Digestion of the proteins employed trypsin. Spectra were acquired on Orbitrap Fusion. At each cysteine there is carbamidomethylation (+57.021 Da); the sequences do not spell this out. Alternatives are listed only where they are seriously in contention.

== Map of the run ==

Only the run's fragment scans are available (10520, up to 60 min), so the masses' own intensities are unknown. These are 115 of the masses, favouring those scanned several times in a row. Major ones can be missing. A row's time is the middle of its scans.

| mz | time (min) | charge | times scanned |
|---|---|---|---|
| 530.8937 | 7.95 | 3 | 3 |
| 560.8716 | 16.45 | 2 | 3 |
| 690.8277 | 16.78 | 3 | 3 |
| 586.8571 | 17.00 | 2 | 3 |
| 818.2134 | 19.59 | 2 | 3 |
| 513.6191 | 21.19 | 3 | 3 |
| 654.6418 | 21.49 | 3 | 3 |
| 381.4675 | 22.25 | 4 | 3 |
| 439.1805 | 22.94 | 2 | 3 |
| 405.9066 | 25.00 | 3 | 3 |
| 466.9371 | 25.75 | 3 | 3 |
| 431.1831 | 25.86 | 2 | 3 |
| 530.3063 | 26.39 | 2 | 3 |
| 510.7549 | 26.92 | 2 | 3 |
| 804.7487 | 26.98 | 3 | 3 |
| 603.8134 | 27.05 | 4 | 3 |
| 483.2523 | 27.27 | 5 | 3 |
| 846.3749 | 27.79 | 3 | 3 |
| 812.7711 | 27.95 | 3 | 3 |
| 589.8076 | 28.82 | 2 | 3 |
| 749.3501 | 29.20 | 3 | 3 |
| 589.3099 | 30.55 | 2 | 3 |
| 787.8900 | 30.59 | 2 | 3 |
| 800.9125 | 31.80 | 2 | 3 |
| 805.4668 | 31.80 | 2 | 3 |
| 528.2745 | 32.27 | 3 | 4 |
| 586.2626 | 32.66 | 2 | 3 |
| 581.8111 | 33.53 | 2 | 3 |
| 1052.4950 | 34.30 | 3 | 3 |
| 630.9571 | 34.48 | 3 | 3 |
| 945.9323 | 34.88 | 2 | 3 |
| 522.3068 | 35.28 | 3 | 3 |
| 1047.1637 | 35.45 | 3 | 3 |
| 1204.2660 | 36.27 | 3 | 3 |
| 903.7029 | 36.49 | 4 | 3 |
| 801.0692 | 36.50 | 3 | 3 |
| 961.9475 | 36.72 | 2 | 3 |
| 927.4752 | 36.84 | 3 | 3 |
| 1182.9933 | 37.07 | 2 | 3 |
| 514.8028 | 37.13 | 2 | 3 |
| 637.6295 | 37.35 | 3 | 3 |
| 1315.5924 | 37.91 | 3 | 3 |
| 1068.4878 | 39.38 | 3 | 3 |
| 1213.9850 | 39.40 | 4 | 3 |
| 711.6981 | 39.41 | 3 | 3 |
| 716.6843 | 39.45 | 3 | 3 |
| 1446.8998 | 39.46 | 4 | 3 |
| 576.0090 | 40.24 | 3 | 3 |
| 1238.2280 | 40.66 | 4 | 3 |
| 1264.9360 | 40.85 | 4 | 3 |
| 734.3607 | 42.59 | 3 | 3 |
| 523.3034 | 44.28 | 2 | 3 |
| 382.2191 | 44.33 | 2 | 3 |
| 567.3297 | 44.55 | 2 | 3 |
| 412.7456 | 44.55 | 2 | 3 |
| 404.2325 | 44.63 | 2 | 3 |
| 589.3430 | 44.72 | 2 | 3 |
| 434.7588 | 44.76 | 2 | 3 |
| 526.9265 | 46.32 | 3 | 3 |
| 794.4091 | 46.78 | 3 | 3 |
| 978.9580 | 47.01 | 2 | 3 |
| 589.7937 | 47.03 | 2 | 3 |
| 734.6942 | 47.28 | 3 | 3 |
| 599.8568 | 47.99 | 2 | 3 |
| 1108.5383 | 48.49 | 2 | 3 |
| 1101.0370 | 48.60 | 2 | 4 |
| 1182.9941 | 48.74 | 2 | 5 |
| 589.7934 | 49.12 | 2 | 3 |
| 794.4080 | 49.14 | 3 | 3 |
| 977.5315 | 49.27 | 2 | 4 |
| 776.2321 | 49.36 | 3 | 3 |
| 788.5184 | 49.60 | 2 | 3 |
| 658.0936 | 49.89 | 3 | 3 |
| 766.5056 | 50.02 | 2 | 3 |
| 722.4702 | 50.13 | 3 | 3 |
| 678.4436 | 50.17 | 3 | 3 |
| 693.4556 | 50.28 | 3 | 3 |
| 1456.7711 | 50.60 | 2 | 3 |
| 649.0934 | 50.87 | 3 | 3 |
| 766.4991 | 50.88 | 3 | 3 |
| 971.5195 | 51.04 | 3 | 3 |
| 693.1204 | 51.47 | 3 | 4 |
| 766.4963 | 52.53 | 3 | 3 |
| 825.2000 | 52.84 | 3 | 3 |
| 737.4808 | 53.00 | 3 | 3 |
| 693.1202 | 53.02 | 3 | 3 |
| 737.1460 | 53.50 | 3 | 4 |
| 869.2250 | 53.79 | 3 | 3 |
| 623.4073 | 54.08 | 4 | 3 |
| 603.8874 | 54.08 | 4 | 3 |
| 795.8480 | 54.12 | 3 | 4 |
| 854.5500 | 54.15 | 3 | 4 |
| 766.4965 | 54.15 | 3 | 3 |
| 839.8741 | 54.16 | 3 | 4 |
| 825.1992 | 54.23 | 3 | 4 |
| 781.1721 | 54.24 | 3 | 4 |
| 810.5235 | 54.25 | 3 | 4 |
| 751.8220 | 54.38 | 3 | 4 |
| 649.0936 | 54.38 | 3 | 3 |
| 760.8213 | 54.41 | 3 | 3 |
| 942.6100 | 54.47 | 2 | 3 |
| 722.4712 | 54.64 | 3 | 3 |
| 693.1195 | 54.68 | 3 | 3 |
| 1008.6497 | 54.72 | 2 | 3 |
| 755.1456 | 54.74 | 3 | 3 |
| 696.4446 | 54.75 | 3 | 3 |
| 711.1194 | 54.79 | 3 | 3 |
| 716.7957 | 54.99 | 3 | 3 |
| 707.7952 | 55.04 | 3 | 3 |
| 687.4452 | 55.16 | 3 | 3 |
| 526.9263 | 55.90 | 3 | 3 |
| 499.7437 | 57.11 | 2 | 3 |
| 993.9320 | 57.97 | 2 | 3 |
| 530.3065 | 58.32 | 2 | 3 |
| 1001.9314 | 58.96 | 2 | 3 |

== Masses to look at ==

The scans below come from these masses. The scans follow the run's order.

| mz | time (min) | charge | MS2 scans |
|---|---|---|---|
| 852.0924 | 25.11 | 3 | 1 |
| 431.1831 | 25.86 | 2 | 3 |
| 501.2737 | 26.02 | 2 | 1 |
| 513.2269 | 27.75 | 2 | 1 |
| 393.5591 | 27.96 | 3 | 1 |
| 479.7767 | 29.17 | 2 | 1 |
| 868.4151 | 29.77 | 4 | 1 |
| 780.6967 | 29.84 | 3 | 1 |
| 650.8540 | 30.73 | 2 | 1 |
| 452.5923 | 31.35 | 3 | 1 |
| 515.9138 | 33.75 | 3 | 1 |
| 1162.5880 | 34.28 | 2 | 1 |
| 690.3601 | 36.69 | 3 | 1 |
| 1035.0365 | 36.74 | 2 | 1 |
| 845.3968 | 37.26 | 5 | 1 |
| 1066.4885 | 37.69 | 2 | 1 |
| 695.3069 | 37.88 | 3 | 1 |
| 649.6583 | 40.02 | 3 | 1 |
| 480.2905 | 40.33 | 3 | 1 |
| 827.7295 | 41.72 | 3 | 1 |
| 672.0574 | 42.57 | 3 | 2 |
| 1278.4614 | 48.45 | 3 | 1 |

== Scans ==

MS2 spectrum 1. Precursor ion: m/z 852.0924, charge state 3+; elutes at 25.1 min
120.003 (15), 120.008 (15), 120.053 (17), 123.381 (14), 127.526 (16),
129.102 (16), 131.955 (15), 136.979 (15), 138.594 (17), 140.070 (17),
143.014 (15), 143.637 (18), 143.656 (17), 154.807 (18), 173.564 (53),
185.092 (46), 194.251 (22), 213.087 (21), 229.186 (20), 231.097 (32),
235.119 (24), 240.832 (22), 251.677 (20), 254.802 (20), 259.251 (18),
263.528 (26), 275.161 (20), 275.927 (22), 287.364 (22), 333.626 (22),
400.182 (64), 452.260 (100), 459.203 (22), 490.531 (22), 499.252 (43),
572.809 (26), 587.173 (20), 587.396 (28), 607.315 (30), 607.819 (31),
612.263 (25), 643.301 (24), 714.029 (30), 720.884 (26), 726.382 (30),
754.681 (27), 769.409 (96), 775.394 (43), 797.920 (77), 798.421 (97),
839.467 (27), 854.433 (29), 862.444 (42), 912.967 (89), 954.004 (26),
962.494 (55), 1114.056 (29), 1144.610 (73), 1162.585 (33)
Explained peaks:
129.102 y1-H2O
213.087 b2-H2O
231.097 b2
400.182 internal PSSQ
452.260 y4
499.252 internal PSSQV
572.809 y10 2+
612.263 b6-H2O
720.884 y13 2+
726.382 y6
769.409 y14 2+
797.920 y15 2+
798.421 y15 2+ iso1
839.467 y7
862.444 y16 2+
912.967 y17 2+
962.494 y18 2+
1144.610 y10
First choice: ETPSSQVTEGPPAQPAHLHHPHAK picked at isotope +1 (0.90)

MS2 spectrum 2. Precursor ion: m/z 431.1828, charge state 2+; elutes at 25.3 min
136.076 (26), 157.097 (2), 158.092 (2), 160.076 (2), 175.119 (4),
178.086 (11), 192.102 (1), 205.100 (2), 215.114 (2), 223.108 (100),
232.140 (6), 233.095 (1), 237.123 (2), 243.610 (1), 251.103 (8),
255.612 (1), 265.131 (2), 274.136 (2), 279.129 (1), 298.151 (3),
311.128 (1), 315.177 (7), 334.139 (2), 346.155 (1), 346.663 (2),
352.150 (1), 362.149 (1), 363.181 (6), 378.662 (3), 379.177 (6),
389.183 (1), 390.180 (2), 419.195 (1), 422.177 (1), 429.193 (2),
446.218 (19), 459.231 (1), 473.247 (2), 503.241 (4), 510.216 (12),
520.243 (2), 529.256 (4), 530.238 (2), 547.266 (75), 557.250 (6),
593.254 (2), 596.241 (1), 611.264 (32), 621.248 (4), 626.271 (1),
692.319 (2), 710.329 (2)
Explained peaks:
136.076 immonium Y
158.092 y1-NH3
175.119 y1
215.114 y2-NH3
223.108 a2
232.140 y2
233.095 b2-H2O
251.103 b2
255.612 y4 2+
315.177 y3-CH4SO
334.139 b3-H2O
352.150 b3
362.149 y3-NH3
378.662 y6-H2O 2+
379.177 y3
422.177 prec-H2O 2+
446.218 y4-CH4SO
510.216 y4
547.266 y5-CH4SO
593.254 y5-H2O
611.264 y5
710.329 y6-CH4SO
First choice: SYTMM[+15.9949]GR (0.55); or SYTM[+15.9949]MGR (0.45)
Same sequence; the site is what is uncertain.

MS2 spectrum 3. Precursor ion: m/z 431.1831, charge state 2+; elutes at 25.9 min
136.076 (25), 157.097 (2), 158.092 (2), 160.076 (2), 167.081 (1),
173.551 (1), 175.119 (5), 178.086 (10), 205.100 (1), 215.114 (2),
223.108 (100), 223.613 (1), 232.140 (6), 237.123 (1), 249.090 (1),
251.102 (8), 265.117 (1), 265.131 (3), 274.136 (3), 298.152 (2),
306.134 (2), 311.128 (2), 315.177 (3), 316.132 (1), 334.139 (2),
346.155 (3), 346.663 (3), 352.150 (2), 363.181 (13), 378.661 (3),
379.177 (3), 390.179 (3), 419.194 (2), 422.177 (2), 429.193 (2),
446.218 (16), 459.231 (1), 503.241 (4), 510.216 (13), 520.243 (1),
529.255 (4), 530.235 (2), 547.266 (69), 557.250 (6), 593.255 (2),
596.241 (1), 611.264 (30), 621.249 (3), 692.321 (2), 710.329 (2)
Explained peaks:
136.076 immonium Y
158.092 y1-NH3
175.119 y1
215.114 y2-NH3
223.108 a2
232.140 y2
237.123 internal YT-CO
249.090 internal TM[+15.9949]
251.102 b2
265.117 internal YT
274.136 y5-CH4SO 2+
306.134 y5 2+
334.139 b3-H2O
346.155 y3-NH3
352.150 b3
363.181 y3
378.661 y6-H2O 2+
422.177 prec-H2O 2+
446.218 y4-CH4SO
510.216 y4
547.266 y5-CH4SO
593.255 y5-H2O
611.264 y5
710.329 y6-CH4SO
First choice: SYTM[+15.9949]MGR (0.98)

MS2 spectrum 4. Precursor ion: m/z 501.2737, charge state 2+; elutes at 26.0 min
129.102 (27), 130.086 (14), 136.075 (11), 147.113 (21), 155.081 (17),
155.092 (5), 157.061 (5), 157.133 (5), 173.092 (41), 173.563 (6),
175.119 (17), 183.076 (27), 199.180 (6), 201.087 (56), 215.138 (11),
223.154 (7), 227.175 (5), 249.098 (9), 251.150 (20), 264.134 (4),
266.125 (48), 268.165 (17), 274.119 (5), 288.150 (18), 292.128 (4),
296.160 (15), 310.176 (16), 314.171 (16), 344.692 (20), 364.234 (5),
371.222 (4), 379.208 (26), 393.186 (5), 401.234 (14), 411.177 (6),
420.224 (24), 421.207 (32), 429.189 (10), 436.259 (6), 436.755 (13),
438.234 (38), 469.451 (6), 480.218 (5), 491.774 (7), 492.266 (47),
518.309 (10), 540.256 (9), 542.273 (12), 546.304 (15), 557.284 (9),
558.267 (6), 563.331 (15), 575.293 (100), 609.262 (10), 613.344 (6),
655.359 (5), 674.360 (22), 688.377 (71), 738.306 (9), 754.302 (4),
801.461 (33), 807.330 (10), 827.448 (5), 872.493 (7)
Explained peaks:
129.102 y1-H2O
130.086 y1-NH3
136.075 immonium Y
147.113 y1
173.092 a2
183.076 b2-H2O
199.180 internal IL-CO
201.087 b2
223.154 internal LH-CO
227.175 internal IL
251.150 internal LH
264.134 internal QY-CO
266.125 internal HQ
288.150 y4 2+
292.128 internal QY
296.160 b3-H2O
310.176 y2
314.171 b3
344.692 y5 2+
364.234 internal ILH
379.208 internal LHQ
401.234 y6 2+
420.224 y3-H2O
421.207 y3-NH3
429.189 internal HQY
436.755 y7 2+
438.234 y3
492.266 prec-H2O 2+
542.273 internal LHQY
546.304 b5-H2O
557.284 y4-H2O
558.267 y4-NH3
575.293 y4
674.360 b6-H2O
688.377 y5
801.461 y6
872.493 y7
First choice: EAILHQYK (0.99)

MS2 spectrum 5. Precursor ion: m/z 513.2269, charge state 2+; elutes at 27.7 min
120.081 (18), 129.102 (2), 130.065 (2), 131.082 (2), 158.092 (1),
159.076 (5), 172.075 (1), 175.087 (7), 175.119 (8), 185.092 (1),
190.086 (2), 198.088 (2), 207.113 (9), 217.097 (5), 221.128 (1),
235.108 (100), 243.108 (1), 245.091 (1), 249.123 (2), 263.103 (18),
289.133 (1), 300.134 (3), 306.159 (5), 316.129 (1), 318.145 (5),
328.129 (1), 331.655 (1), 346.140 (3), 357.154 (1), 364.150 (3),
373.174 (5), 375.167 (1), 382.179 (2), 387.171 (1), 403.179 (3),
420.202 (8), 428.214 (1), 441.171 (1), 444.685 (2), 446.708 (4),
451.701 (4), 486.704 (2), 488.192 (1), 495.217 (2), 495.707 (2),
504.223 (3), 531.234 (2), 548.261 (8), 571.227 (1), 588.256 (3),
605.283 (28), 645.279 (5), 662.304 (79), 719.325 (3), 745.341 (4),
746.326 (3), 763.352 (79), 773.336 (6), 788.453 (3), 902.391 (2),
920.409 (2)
Explained peaks:
120.081 immonium F
131.082 internal TG-CO
158.092 y1-NH3
159.076 internal TG
175.119 y1
221.128 internal FT-CO
235.108 a2
243.108 internal QN
245.091 b2-H2O
249.123 internal FT
263.103 b2
289.133 y2-NH3
306.159 y2
331.655 y6 2+
346.140 b3-H2O
357.154 internal GGQN
364.150 b3
373.174 y7-H2O 2+
382.179 y7 2+
403.179 y3-NH3
420.202 y3
446.708 y8-H2O 2+
504.223 prec-H2O 2+
531.234 y4-NH3
548.261 y4
588.256 y5-NH3
605.283 y5
645.279 y6-NH3
662.304 y6
745.341 y7-H2O
746.326 y7-NH3
763.352 y7
First choice: DFTGGQNMR (0.99)

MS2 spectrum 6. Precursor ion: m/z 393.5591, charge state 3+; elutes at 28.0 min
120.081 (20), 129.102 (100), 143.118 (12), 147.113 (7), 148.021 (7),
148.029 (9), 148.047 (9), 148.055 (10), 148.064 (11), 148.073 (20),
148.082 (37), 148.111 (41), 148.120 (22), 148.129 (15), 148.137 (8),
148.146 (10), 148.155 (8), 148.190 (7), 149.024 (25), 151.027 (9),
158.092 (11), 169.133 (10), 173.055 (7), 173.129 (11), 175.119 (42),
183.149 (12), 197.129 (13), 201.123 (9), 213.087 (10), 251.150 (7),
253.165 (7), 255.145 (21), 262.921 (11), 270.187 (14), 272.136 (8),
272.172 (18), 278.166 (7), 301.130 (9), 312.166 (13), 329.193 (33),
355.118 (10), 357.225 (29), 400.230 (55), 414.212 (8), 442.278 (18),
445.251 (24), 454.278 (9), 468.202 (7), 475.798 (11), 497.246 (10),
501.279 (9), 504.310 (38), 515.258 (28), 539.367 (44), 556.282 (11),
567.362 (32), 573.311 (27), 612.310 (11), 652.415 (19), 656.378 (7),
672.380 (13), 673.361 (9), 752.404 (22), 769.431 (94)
Explained peaks:
158.092 y1-NH3
173.129 a2
175.119 y1
201.123 b2
255.145 y2-NH3
272.172 y2
357.225 b3
400.230 y4
445.251 b9-H2O 2+
454.278 b4
497.246 y5-H2O
515.258 y5
539.367 a5
567.362 b5
612.310 y6
First choice: SLRPLPDGAPR (0.99)

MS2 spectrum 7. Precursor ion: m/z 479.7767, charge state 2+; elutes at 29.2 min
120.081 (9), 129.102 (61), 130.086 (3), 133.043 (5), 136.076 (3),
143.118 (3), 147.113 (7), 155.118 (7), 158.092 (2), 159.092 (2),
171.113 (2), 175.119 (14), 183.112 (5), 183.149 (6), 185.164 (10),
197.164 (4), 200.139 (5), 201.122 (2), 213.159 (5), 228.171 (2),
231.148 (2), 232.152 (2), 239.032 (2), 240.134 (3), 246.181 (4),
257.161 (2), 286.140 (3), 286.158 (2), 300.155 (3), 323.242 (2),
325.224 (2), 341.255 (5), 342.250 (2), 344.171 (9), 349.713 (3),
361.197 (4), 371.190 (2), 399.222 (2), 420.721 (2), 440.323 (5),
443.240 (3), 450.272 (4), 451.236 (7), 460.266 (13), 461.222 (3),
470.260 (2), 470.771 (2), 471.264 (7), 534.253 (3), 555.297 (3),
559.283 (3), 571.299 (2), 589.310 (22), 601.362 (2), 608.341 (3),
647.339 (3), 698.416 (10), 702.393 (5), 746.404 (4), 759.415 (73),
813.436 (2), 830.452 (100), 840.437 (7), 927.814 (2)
Explained peaks:
143.118 internal GI-CO
158.092 y1-NH3
159.092 immonium W
171.113 internal GI
175.119 y1
183.112 b2-NH3
200.139 b2
240.134 b3-NH3
257.161 b3
286.158 internal VW
300.155 internal GIE
344.171 y2-NH3
361.197 y2
371.190 internal AGIE
399.222 internal GIEV
443.240 y3-NH3
460.266 y3
470.771 prec-H2O 2+
471.264 prec-NH3 2+
571.299 y4-H2O
589.310 y4
702.393 y5
759.415 y6
830.452 y7
First choice: KAGIEVWR (0.99)

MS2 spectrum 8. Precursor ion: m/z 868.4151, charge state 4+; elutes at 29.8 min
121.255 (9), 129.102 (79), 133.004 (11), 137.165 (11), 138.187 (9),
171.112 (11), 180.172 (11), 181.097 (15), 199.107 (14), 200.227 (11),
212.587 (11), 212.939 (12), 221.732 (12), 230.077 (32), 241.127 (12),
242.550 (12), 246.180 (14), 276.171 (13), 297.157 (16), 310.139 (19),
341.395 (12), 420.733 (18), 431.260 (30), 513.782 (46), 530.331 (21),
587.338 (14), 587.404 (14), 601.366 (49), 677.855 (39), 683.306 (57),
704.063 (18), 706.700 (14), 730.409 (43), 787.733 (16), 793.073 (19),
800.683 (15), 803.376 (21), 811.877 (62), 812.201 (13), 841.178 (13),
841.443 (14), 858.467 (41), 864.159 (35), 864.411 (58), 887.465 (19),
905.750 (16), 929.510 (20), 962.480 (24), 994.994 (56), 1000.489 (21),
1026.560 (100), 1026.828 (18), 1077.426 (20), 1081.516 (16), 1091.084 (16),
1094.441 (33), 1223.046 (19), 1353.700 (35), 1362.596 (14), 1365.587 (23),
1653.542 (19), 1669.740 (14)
Explained peaks:
129.102 y1-H2O
171.112 internal AV
181.097 internal PT-H2O
199.107 internal PT
230.077 b2
246.180 y2
276.171 internal FK
297.157 internal PAQ
420.733 y8-H2O 2+
431.260 y4
513.782 y10 2+
530.331 y5
601.366 y6
730.409 y7
793.073 y22 3+
841.443 y8-NH3
858.467 y8
864.159 prec-NH3 4+
864.411 prec-NH3 4+ iso1
929.510 y9
994.994 y19 2+
1000.489 y27 3+
1026.560 y10
1094.441 b9
1223.046 b21 2+
1353.700 y13
1362.596 b24-NH3 2+
First choice: NDNQDYKSEPYKSESGFKPTEPAQEAVGQVK (0.90)

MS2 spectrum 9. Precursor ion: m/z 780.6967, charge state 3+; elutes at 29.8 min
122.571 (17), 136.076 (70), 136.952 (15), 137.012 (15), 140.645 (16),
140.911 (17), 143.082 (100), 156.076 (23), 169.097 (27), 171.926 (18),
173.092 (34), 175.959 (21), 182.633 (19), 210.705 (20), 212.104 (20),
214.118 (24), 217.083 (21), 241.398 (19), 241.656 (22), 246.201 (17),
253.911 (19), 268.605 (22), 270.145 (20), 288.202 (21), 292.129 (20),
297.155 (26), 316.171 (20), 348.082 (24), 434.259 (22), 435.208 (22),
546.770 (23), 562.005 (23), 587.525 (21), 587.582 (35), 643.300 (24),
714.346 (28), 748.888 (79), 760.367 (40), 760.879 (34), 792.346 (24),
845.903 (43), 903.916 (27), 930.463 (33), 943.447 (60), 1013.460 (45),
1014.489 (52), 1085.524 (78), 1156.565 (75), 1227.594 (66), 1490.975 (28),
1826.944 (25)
Explained peaks:
136.076 immonium Y
143.082 b2
156.076 y1
173.092 internal AT
214.118 b3
217.083 internal DT
292.129 internal YQ
297.155 b4-H2O
435.208 y4
643.300 y6
714.346 y7
845.903 y17 2+
943.447 y9
1013.460 y20 2+
1014.489 y10
1085.524 y11
1156.565 y12
1227.594 y13
First choice: AAATGYDTAYQAAAATQAAHAHAH (0.99)

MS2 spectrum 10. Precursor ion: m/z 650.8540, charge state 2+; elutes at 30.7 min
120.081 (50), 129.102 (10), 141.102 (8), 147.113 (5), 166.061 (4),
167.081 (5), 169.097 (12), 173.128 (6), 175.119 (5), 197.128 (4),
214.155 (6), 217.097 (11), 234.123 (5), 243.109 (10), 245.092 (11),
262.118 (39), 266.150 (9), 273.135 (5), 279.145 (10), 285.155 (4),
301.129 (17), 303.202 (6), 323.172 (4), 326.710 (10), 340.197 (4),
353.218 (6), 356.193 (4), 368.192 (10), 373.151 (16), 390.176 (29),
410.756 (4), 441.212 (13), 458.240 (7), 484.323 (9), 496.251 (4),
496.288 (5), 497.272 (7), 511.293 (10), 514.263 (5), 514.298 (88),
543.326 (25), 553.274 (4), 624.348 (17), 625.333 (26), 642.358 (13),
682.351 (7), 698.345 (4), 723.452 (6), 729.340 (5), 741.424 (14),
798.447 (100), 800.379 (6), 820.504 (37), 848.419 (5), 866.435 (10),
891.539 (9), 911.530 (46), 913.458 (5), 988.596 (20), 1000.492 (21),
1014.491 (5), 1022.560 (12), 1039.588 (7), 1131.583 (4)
Explained peaks:
120.081 immonium F
129.102 y1-H2O
147.113 y1
234.123 a2
243.109 internal NQ
245.092 b2-NH3
262.118 b2
285.155 internal GVQ
303.202 y3
356.193 internal NQL
368.192 internal PNGV
373.151 b3-NH3
390.176 b3
497.272 y5-NH3
514.298 y5
625.333 y6-NH3
642.358 y6
741.424 y7
798.447 y8
911.530 y9
1022.560 y10-NH3
1039.588 y10
First choice: FNQLGVQPNGVK (0.99)

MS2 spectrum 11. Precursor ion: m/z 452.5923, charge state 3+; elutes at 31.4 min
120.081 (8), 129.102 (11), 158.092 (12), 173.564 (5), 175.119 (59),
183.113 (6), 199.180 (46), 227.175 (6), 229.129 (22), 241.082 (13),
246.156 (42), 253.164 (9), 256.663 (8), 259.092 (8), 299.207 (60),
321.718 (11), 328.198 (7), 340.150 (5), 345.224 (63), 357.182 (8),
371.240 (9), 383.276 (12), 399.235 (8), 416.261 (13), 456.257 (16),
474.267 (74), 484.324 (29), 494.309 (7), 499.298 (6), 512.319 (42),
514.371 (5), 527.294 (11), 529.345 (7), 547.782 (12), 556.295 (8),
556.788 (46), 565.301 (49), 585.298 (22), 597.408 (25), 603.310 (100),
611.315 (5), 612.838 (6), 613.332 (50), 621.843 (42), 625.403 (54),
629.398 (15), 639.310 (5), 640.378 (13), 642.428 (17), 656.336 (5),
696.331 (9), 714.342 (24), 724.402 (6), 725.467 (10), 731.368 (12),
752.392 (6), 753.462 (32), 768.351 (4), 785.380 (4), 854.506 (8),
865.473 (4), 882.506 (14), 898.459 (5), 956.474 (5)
Explained peaks:
158.092 y1-NH3
175.119 y1
199.180 a2
227.175 b2
229.129 y2-NH3
241.082 internal EE-H2O
246.156 y2
256.663 b4 2+
259.092 internal EE
328.198 y3-NH3
345.224 y3
357.182 y6-H2O 2+
383.276 b3
399.235 internal IRE
456.257 y4-H2O
474.267 y4
484.324 a4
494.309 b4-H2O
512.319 b4
527.294 internal RELQ
556.295 y9-H2O 2+
556.788 y9-NH3 2+
565.301 y9 2+
585.298 y5-H2O
597.408 a5
603.310 y5
612.838 y10-H2O 2+
613.332 y10-NH3 2+
621.843 y10 2+
625.403 b5
714.342 y6-NH3
725.467 a6
731.368 y6
753.462 b6
854.506 a7
865.473 b7-NH3
882.506 b7
956.474 y8-NH3
First choice: LIRELQEEVAR (0.99)

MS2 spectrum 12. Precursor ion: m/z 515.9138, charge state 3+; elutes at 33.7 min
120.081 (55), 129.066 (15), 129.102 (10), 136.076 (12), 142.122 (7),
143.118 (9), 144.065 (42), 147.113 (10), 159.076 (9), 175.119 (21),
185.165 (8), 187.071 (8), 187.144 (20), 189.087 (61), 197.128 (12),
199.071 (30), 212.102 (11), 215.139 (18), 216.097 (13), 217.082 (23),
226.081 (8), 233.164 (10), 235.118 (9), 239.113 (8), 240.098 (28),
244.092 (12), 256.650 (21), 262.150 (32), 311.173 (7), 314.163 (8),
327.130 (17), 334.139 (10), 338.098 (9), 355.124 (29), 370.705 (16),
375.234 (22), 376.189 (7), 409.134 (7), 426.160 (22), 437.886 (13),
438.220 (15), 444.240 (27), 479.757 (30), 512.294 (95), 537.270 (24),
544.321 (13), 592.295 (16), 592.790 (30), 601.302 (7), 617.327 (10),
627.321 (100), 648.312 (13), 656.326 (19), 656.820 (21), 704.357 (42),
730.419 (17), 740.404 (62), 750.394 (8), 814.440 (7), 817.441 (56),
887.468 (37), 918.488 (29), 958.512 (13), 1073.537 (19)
Explained peaks:
120.081 immonium F
159.076 internal DA-CO
175.119 y1
187.071 internal DA
189.087 a2
199.071 b2-H2O
216.097 internal QD-CO
217.082 b2
244.092 internal QD
256.650 y4 2+
262.150 y2
314.163 y5 2+
327.130 b3-H2O
334.139 internal DAF
370.705 y6 2+
375.234 y3
376.189 internal FID
444.240 y7 2+
479.757 y8 2+
512.294 y4
537.270 y9 2+
592.295 y10-H2O 2+
592.790 y10-NH3 2+
601.302 y10 2+
627.321 y5
656.326 y11-H2O 2+
656.820 y11-NH3 2+
740.404 y6
887.468 y7
958.512 y8
1073.537 y9
First choice: DTQQDAFIDHLSR (0.99)

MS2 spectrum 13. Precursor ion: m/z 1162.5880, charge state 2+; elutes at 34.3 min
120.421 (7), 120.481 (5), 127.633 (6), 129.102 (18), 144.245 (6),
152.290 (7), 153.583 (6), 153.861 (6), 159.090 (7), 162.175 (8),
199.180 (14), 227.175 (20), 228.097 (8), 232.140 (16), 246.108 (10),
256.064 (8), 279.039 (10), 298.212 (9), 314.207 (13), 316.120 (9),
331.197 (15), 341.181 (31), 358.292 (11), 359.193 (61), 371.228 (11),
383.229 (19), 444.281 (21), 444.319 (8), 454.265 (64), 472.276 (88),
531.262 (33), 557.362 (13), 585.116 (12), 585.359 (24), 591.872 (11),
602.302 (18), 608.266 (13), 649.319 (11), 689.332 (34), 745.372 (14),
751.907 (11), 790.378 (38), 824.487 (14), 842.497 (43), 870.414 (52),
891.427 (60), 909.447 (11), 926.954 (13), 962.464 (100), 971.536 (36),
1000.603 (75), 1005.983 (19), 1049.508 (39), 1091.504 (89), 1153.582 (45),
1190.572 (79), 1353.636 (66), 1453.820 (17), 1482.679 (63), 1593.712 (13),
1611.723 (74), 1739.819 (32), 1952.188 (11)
Explained peaks:
199.180 a2
227.175 b2
228.097 internal SSA-H2O
232.140 y2
246.108 internal SSA
314.207 b3
359.193 internal ISSA
371.228 internal IKE
383.229 b4-H2O
444.281 a5
454.265 b5-H2O
472.276 b5
531.262 y5
557.362 a6
585.359 b6
602.302 y6
689.332 y7
790.378 y8
824.487 b8-H2O
842.497 b8
870.414 y16 2+
891.427 y9
926.954 y17 2+
962.464 y10
971.536 b9
1005.983 y19 2+
1049.508 y20 2+
1091.504 y11
1153.582 prec-H2O 2+
1190.572 y12
1353.636 y13
1482.679 y14
1593.712 y15-H2O
1611.723 y15
1739.819 y16
First choice: LISSAIKEEYVEATTSAGNQGR (0.99)

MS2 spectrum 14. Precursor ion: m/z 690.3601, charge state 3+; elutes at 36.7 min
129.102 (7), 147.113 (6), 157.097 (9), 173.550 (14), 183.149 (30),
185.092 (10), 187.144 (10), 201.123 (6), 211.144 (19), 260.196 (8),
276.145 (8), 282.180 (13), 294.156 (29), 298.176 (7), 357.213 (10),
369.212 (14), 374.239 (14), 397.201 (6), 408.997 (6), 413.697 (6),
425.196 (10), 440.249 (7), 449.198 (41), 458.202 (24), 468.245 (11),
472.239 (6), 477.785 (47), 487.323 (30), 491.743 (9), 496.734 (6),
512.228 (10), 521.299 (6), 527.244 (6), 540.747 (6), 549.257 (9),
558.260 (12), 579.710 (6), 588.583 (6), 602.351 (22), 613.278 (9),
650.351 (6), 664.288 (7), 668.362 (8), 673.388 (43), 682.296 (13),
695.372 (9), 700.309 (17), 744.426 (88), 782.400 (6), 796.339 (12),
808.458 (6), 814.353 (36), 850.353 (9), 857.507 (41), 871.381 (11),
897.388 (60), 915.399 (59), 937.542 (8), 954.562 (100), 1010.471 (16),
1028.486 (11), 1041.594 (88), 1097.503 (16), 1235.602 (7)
Explained peaks:
129.102 a2
147.113 y1
157.097 b2
183.149 internal PL-CO
185.092 internal SP
201.123 internal IS
211.144 internal PL
260.196 y2
276.145 b3-H2O
282.180 internal PLA
294.156 b3
298.176 internal ISP
357.213 y3-NH3
369.212 internal SPLA
374.239 y3
397.201 a4
425.196 b4
449.198 b9-H2O 2+
458.202 b9 2+
468.245 internal PLAAD
477.785 y9 2+
487.323 y4
512.228 b5
521.299 y10 2+
549.257 b11-H2O 2+
558.260 b11 2+
602.351 y5
613.278 b6
673.388 y6
682.296 b7-H2O
700.309 b7
744.426 y7
796.339 b8-H2O
814.353 b8
857.507 y8
897.388 b9-H2O
915.399 b9
937.542 y9-NH3
954.562 y9
1010.471 b10-H2O
1028.486 b10
1041.594 y10
1097.503 b11-H2O
First choice: GVHMSTSNTISPLAADLNLK (0.99)

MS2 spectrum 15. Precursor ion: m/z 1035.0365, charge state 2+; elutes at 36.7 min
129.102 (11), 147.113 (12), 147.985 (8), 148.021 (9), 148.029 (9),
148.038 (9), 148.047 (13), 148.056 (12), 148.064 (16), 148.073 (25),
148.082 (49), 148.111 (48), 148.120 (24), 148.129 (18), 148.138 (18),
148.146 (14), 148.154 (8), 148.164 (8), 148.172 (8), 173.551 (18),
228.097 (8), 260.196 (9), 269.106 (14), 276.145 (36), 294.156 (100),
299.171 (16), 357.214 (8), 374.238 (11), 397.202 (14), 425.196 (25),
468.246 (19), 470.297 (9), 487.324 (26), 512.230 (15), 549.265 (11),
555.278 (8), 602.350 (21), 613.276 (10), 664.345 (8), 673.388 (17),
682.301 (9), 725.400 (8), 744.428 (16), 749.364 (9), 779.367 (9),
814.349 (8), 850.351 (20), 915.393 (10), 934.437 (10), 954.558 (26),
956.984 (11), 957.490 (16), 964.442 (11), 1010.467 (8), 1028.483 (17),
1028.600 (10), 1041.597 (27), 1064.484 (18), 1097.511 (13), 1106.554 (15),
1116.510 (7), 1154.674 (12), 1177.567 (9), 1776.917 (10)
The same neutral mass as scan 14, in a different charge state and at about the same time. Shared peaks include scan 14's y2, y3, y4, y5, y6, y7, y9 and y10.
Explained peaks:
129.102 a2
147.113 y1
260.196 y2
269.106 internal HM
276.145 b3-H2O
294.156 b3
357.214 y3-NH3
374.238 y3
397.202 a4
425.196 b4
468.246 internal PLAAD
470.297 y4-NH3
487.324 y4
512.230 b5
602.350 y5
613.276 b6
673.388 y6
682.301 b7-H2O
744.428 y7
814.349 b8
915.393 b9
954.558 y9
956.984 y18 2+
957.490 y18 2+ iso1
1010.467 b10-H2O
1028.483 b10
1041.597 y10
1097.511 b11-H2O
1154.674 y11
First choice: GVHMSTSNTISPLAADLNLK (0.99)

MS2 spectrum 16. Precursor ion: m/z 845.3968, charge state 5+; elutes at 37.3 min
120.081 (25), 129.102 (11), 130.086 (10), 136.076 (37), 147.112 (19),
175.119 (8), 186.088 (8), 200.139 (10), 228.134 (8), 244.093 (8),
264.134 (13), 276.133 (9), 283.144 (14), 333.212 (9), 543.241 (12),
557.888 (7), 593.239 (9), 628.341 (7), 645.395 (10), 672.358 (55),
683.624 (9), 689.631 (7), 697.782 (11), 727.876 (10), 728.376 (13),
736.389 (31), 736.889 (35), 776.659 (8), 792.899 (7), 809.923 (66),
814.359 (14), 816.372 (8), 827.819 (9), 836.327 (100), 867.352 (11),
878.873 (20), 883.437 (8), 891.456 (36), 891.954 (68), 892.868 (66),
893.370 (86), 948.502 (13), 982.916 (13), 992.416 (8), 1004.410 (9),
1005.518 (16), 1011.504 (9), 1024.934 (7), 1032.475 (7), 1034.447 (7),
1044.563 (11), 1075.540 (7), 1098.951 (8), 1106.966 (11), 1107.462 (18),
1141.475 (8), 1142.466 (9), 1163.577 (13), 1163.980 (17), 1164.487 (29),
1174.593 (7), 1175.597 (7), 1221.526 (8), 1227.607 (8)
Explained peaks: no assignments
First choice: unassigned

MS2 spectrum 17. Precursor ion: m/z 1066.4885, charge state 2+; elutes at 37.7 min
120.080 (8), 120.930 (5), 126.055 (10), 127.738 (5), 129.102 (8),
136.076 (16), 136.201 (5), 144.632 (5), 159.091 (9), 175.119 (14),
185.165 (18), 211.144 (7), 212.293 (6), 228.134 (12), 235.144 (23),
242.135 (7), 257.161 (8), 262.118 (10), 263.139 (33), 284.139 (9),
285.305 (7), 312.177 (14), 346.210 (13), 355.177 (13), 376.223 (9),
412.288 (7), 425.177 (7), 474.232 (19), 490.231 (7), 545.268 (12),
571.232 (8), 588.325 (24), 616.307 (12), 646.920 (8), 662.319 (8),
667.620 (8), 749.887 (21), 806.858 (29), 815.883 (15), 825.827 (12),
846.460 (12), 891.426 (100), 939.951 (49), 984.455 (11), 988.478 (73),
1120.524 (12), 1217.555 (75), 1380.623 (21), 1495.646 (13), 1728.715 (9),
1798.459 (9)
Explained peaks:
120.080 immonium F
136.076 immonium Y
175.119 y1
235.144 a2
263.139 b2
312.177 y2
376.223 b3
490.231 internal INFD
588.325 y4
1217.555 y10
1380.623 y11
1495.646 y12
First choice: YVINFDYPNSSEDYIHR (0.99)

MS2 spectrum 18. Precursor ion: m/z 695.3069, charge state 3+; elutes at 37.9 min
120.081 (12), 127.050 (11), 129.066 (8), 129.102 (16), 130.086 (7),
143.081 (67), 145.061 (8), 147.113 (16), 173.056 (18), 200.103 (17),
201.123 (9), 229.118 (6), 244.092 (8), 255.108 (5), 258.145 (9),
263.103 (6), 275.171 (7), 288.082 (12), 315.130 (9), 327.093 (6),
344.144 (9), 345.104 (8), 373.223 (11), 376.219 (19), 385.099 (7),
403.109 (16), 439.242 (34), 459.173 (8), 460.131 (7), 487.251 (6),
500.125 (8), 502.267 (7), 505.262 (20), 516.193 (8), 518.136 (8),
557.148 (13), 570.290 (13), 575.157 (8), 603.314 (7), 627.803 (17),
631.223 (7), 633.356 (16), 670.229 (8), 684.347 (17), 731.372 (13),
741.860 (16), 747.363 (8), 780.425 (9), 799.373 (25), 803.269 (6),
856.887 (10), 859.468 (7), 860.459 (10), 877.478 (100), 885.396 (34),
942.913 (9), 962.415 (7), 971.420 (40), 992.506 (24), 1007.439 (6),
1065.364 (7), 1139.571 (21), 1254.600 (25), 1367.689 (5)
Explained peaks:
120.081 immonium F
129.066 internal AG
129.102 y1-H2O
130.086 y1-NH3
143.081 b2
145.061 internal GD-CO
147.113 y1
173.056 internal GD
200.103 b3
201.123 internal DL-CO
229.118 internal DL
244.092 internal AGD
258.145 y2-NH3
263.103 internal DF
275.171 y2
288.082 internal DGD
315.130 b4
344.144 internal DDL
345.104 internal GDGD
373.223 internal PFK
376.219 y3
403.109 internal DGDD
439.242 y7 2+
459.173 internal DDDL
487.251 y4-H2O
502.267 internal PFKE
505.262 y4
570.290 y9 2+
603.314 internal PFKET
627.803 y10 2+
633.356 y5
684.347 y11 2+
731.372 internal PFKETQ
741.860 y12 2+
780.425 y6
799.373 y13 2+
856.887 y14 2+
859.468 y7-H2O
860.459 y7-NH3
877.478 y7
885.396 y15 2+
942.913 y16 2+
962.415 y17-H2O 2+
971.420 y17 2+
992.506 y8
1139.571 y9
1254.600 y10
1367.689 y11
First choice: AAGDGDDDLDFDPFKETQK (0.99)

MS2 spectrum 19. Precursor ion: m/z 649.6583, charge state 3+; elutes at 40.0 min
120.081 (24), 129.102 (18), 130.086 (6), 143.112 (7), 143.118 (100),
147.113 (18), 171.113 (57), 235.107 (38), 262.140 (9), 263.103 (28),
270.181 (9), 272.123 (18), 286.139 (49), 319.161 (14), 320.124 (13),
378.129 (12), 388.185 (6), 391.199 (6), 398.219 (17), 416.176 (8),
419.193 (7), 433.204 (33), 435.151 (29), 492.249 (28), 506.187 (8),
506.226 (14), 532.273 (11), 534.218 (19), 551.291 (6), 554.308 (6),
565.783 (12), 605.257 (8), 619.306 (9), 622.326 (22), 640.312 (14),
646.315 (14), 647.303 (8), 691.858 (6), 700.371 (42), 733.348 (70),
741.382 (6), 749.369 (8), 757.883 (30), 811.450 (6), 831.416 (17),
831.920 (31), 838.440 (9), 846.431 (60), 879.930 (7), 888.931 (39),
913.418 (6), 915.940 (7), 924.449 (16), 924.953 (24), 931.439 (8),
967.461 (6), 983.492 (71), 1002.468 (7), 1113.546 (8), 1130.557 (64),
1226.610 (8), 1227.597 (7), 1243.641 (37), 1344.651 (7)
Explained peaks:
120.081 immonium F
129.102 y1-H2O
130.086 y1-NH3
143.118 a2
147.113 y1
171.113 b2
235.107 internal DF-CO
262.140 y2
263.103 internal DF
270.181 internal GVL
272.123 internal DGV
286.139 b3
319.161 y3
320.124 internal FDG
378.129 internal DFD
398.219 internal LFH
416.176 y4-NH3
419.193 internal FDGV
433.204 b4
435.151 internal DFDG
492.249 y9 2+
532.273 y5
565.783 y10 2+
605.257 b6
622.326 y11 2+
646.315 y6
691.858 y13-NH3 2+
700.371 y13 2+
733.348 y7
749.369 b14-NH3 2+
757.883 b14 2+
831.416 y15 2+
831.920 y15 2+ iso1
846.431 y8
879.930 y16-H2O 2+
888.931 y16 2+
915.940 y17-NH3 2+
924.449 y17 2+
924.953 y17 2+ iso1
983.492 y9
1130.557 y10
1226.610 y11-NH3
1243.641 y11
First choice: VADFDGVLFHISNVNGDK (0.99)

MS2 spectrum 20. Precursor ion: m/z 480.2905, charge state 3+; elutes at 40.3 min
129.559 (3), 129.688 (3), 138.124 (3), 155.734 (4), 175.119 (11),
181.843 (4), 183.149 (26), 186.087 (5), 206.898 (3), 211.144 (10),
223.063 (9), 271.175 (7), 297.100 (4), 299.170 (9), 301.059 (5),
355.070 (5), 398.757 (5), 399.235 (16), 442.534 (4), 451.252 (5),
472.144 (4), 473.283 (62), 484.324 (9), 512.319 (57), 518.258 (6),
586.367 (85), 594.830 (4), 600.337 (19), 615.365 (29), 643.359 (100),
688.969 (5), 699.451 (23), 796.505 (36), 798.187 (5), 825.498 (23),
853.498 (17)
Explained peaks:
175.119 y1
183.149 internal PI-CO
186.087 internal GQ
211.144 internal PI
271.175 y2-NH3
299.170 internal LGQ
398.757 y7 2+
399.235 b3
473.283 y4
484.324 a4
512.319 b4
586.367 y5
615.365 a5
643.359 b5
699.451 y6
796.505 y7
825.498 a7
853.498 b7
First choice: RLELMPILGQLR (0.99)

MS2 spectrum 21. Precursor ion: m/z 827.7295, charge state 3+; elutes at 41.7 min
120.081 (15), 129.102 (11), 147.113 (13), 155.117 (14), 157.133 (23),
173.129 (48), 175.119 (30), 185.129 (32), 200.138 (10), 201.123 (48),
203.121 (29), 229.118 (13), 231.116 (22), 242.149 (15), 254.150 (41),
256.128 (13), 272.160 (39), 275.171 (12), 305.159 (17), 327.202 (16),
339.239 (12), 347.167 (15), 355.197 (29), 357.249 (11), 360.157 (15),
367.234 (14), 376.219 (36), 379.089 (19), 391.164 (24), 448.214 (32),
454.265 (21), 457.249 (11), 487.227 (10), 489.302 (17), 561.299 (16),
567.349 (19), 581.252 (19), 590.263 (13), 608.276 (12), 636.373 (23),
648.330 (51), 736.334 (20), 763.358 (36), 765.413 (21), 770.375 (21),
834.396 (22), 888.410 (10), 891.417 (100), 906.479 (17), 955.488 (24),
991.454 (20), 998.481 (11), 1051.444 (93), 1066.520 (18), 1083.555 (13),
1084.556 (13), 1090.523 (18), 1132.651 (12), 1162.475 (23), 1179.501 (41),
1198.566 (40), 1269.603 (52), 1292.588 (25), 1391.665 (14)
Explained peaks:
120.081 immonium F
173.129 internal SL-CO
175.119 y1
201.123 internal SL
203.121 a2
231.116 b2
242.149 internal LQ
254.150 internal LTG-H2O
256.128 internal PSA
272.160 internal LTG
347.167 y3
355.197 internal PSAV
360.157 b3
448.214 y4
454.265 internal PSAVV
561.299 y5
567.349 internal PSAVVL
581.252 y11-H2O 2+
590.263 y11 2+
608.276 b5
648.330 y6
736.334 b6
763.358 y7
834.396 y8
891.417 y9
991.454 b9
1051.444 y10
1090.523 b10
1162.475 y11-NH3
1179.501 y11
1292.588 y12
1391.665 y13
First choice: VMETFQPSAVVLQCGADSLTGDR (0.99)

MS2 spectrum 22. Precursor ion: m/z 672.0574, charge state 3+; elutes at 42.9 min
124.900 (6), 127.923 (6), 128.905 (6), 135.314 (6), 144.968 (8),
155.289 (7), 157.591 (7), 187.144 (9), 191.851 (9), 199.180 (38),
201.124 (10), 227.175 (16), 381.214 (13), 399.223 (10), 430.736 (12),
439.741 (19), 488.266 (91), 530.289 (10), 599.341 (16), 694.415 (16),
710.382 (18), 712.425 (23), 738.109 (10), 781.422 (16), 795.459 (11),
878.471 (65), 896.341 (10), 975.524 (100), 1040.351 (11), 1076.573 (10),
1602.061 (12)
Explained peaks:
199.180 a2
201.124 internal IS
227.175 b2
399.223 internal ISPT
430.736 y8-H2O 2+
439.741 y8 2+
488.266 y9 2+
694.415 b7-H2O
710.382 y6
712.425 b7
781.422 y7
878.471 y8
975.524 y9
1076.573 y10
First choice: IISPTTVLLTPPATALSYR (0.90)

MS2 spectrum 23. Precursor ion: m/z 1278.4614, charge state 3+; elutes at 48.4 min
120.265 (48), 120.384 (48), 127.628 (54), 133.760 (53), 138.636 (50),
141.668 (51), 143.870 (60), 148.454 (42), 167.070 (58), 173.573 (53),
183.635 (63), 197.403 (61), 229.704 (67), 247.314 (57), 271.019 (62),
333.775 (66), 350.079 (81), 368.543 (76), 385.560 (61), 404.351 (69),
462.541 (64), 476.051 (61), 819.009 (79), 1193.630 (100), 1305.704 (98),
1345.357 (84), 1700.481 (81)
Explained peaks: no assignments
First choice: unidentified

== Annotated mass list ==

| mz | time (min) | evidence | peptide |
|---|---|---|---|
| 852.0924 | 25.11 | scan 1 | ETPSSQVTEGPPAQPAHLHHPHAK picked at isotope +1 |
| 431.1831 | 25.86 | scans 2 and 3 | SYTM[+15.9949]MGR |
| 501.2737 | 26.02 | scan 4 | EAILHQYK |
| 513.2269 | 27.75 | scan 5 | DFTGGQNMR |
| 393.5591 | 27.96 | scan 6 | SLRPLPDGAPR |
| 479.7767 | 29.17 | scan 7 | KAGIEVWR |
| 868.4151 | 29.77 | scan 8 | NDNQDYKSEPYKSESGFKPTEPAQEAVGQVK |
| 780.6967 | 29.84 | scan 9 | AAATGYDTAYQAAAATQAAHAHAH |
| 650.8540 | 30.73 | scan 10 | FNQLGVQPNGVK |
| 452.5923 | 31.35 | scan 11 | LIRELQEEVAR |
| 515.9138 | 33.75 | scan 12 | DTQQDAFIDHLSR |
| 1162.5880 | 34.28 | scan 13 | LISSAIKEEYVEATTSAGNQGR |
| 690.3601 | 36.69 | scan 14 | GVHMSTSNTISPLAADLNLK |
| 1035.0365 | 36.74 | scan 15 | GVHMSTSNTISPLAADLNLK |
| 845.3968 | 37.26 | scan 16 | not assigned |
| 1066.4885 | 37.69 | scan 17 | YVINFDYPNSSEDYIHR |
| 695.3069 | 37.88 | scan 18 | AAGDGDDDLDFDPFKETQK |
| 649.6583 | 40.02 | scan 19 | VADFDGVLFHISNVNGDK |
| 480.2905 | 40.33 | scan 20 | RLELMPILGQLR |
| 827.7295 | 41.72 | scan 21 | VMETFQPSAVVLQCGADSLTGDR |
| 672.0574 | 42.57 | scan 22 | IISPTTVLLTPPATALSYR |
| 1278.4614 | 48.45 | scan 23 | not assigned |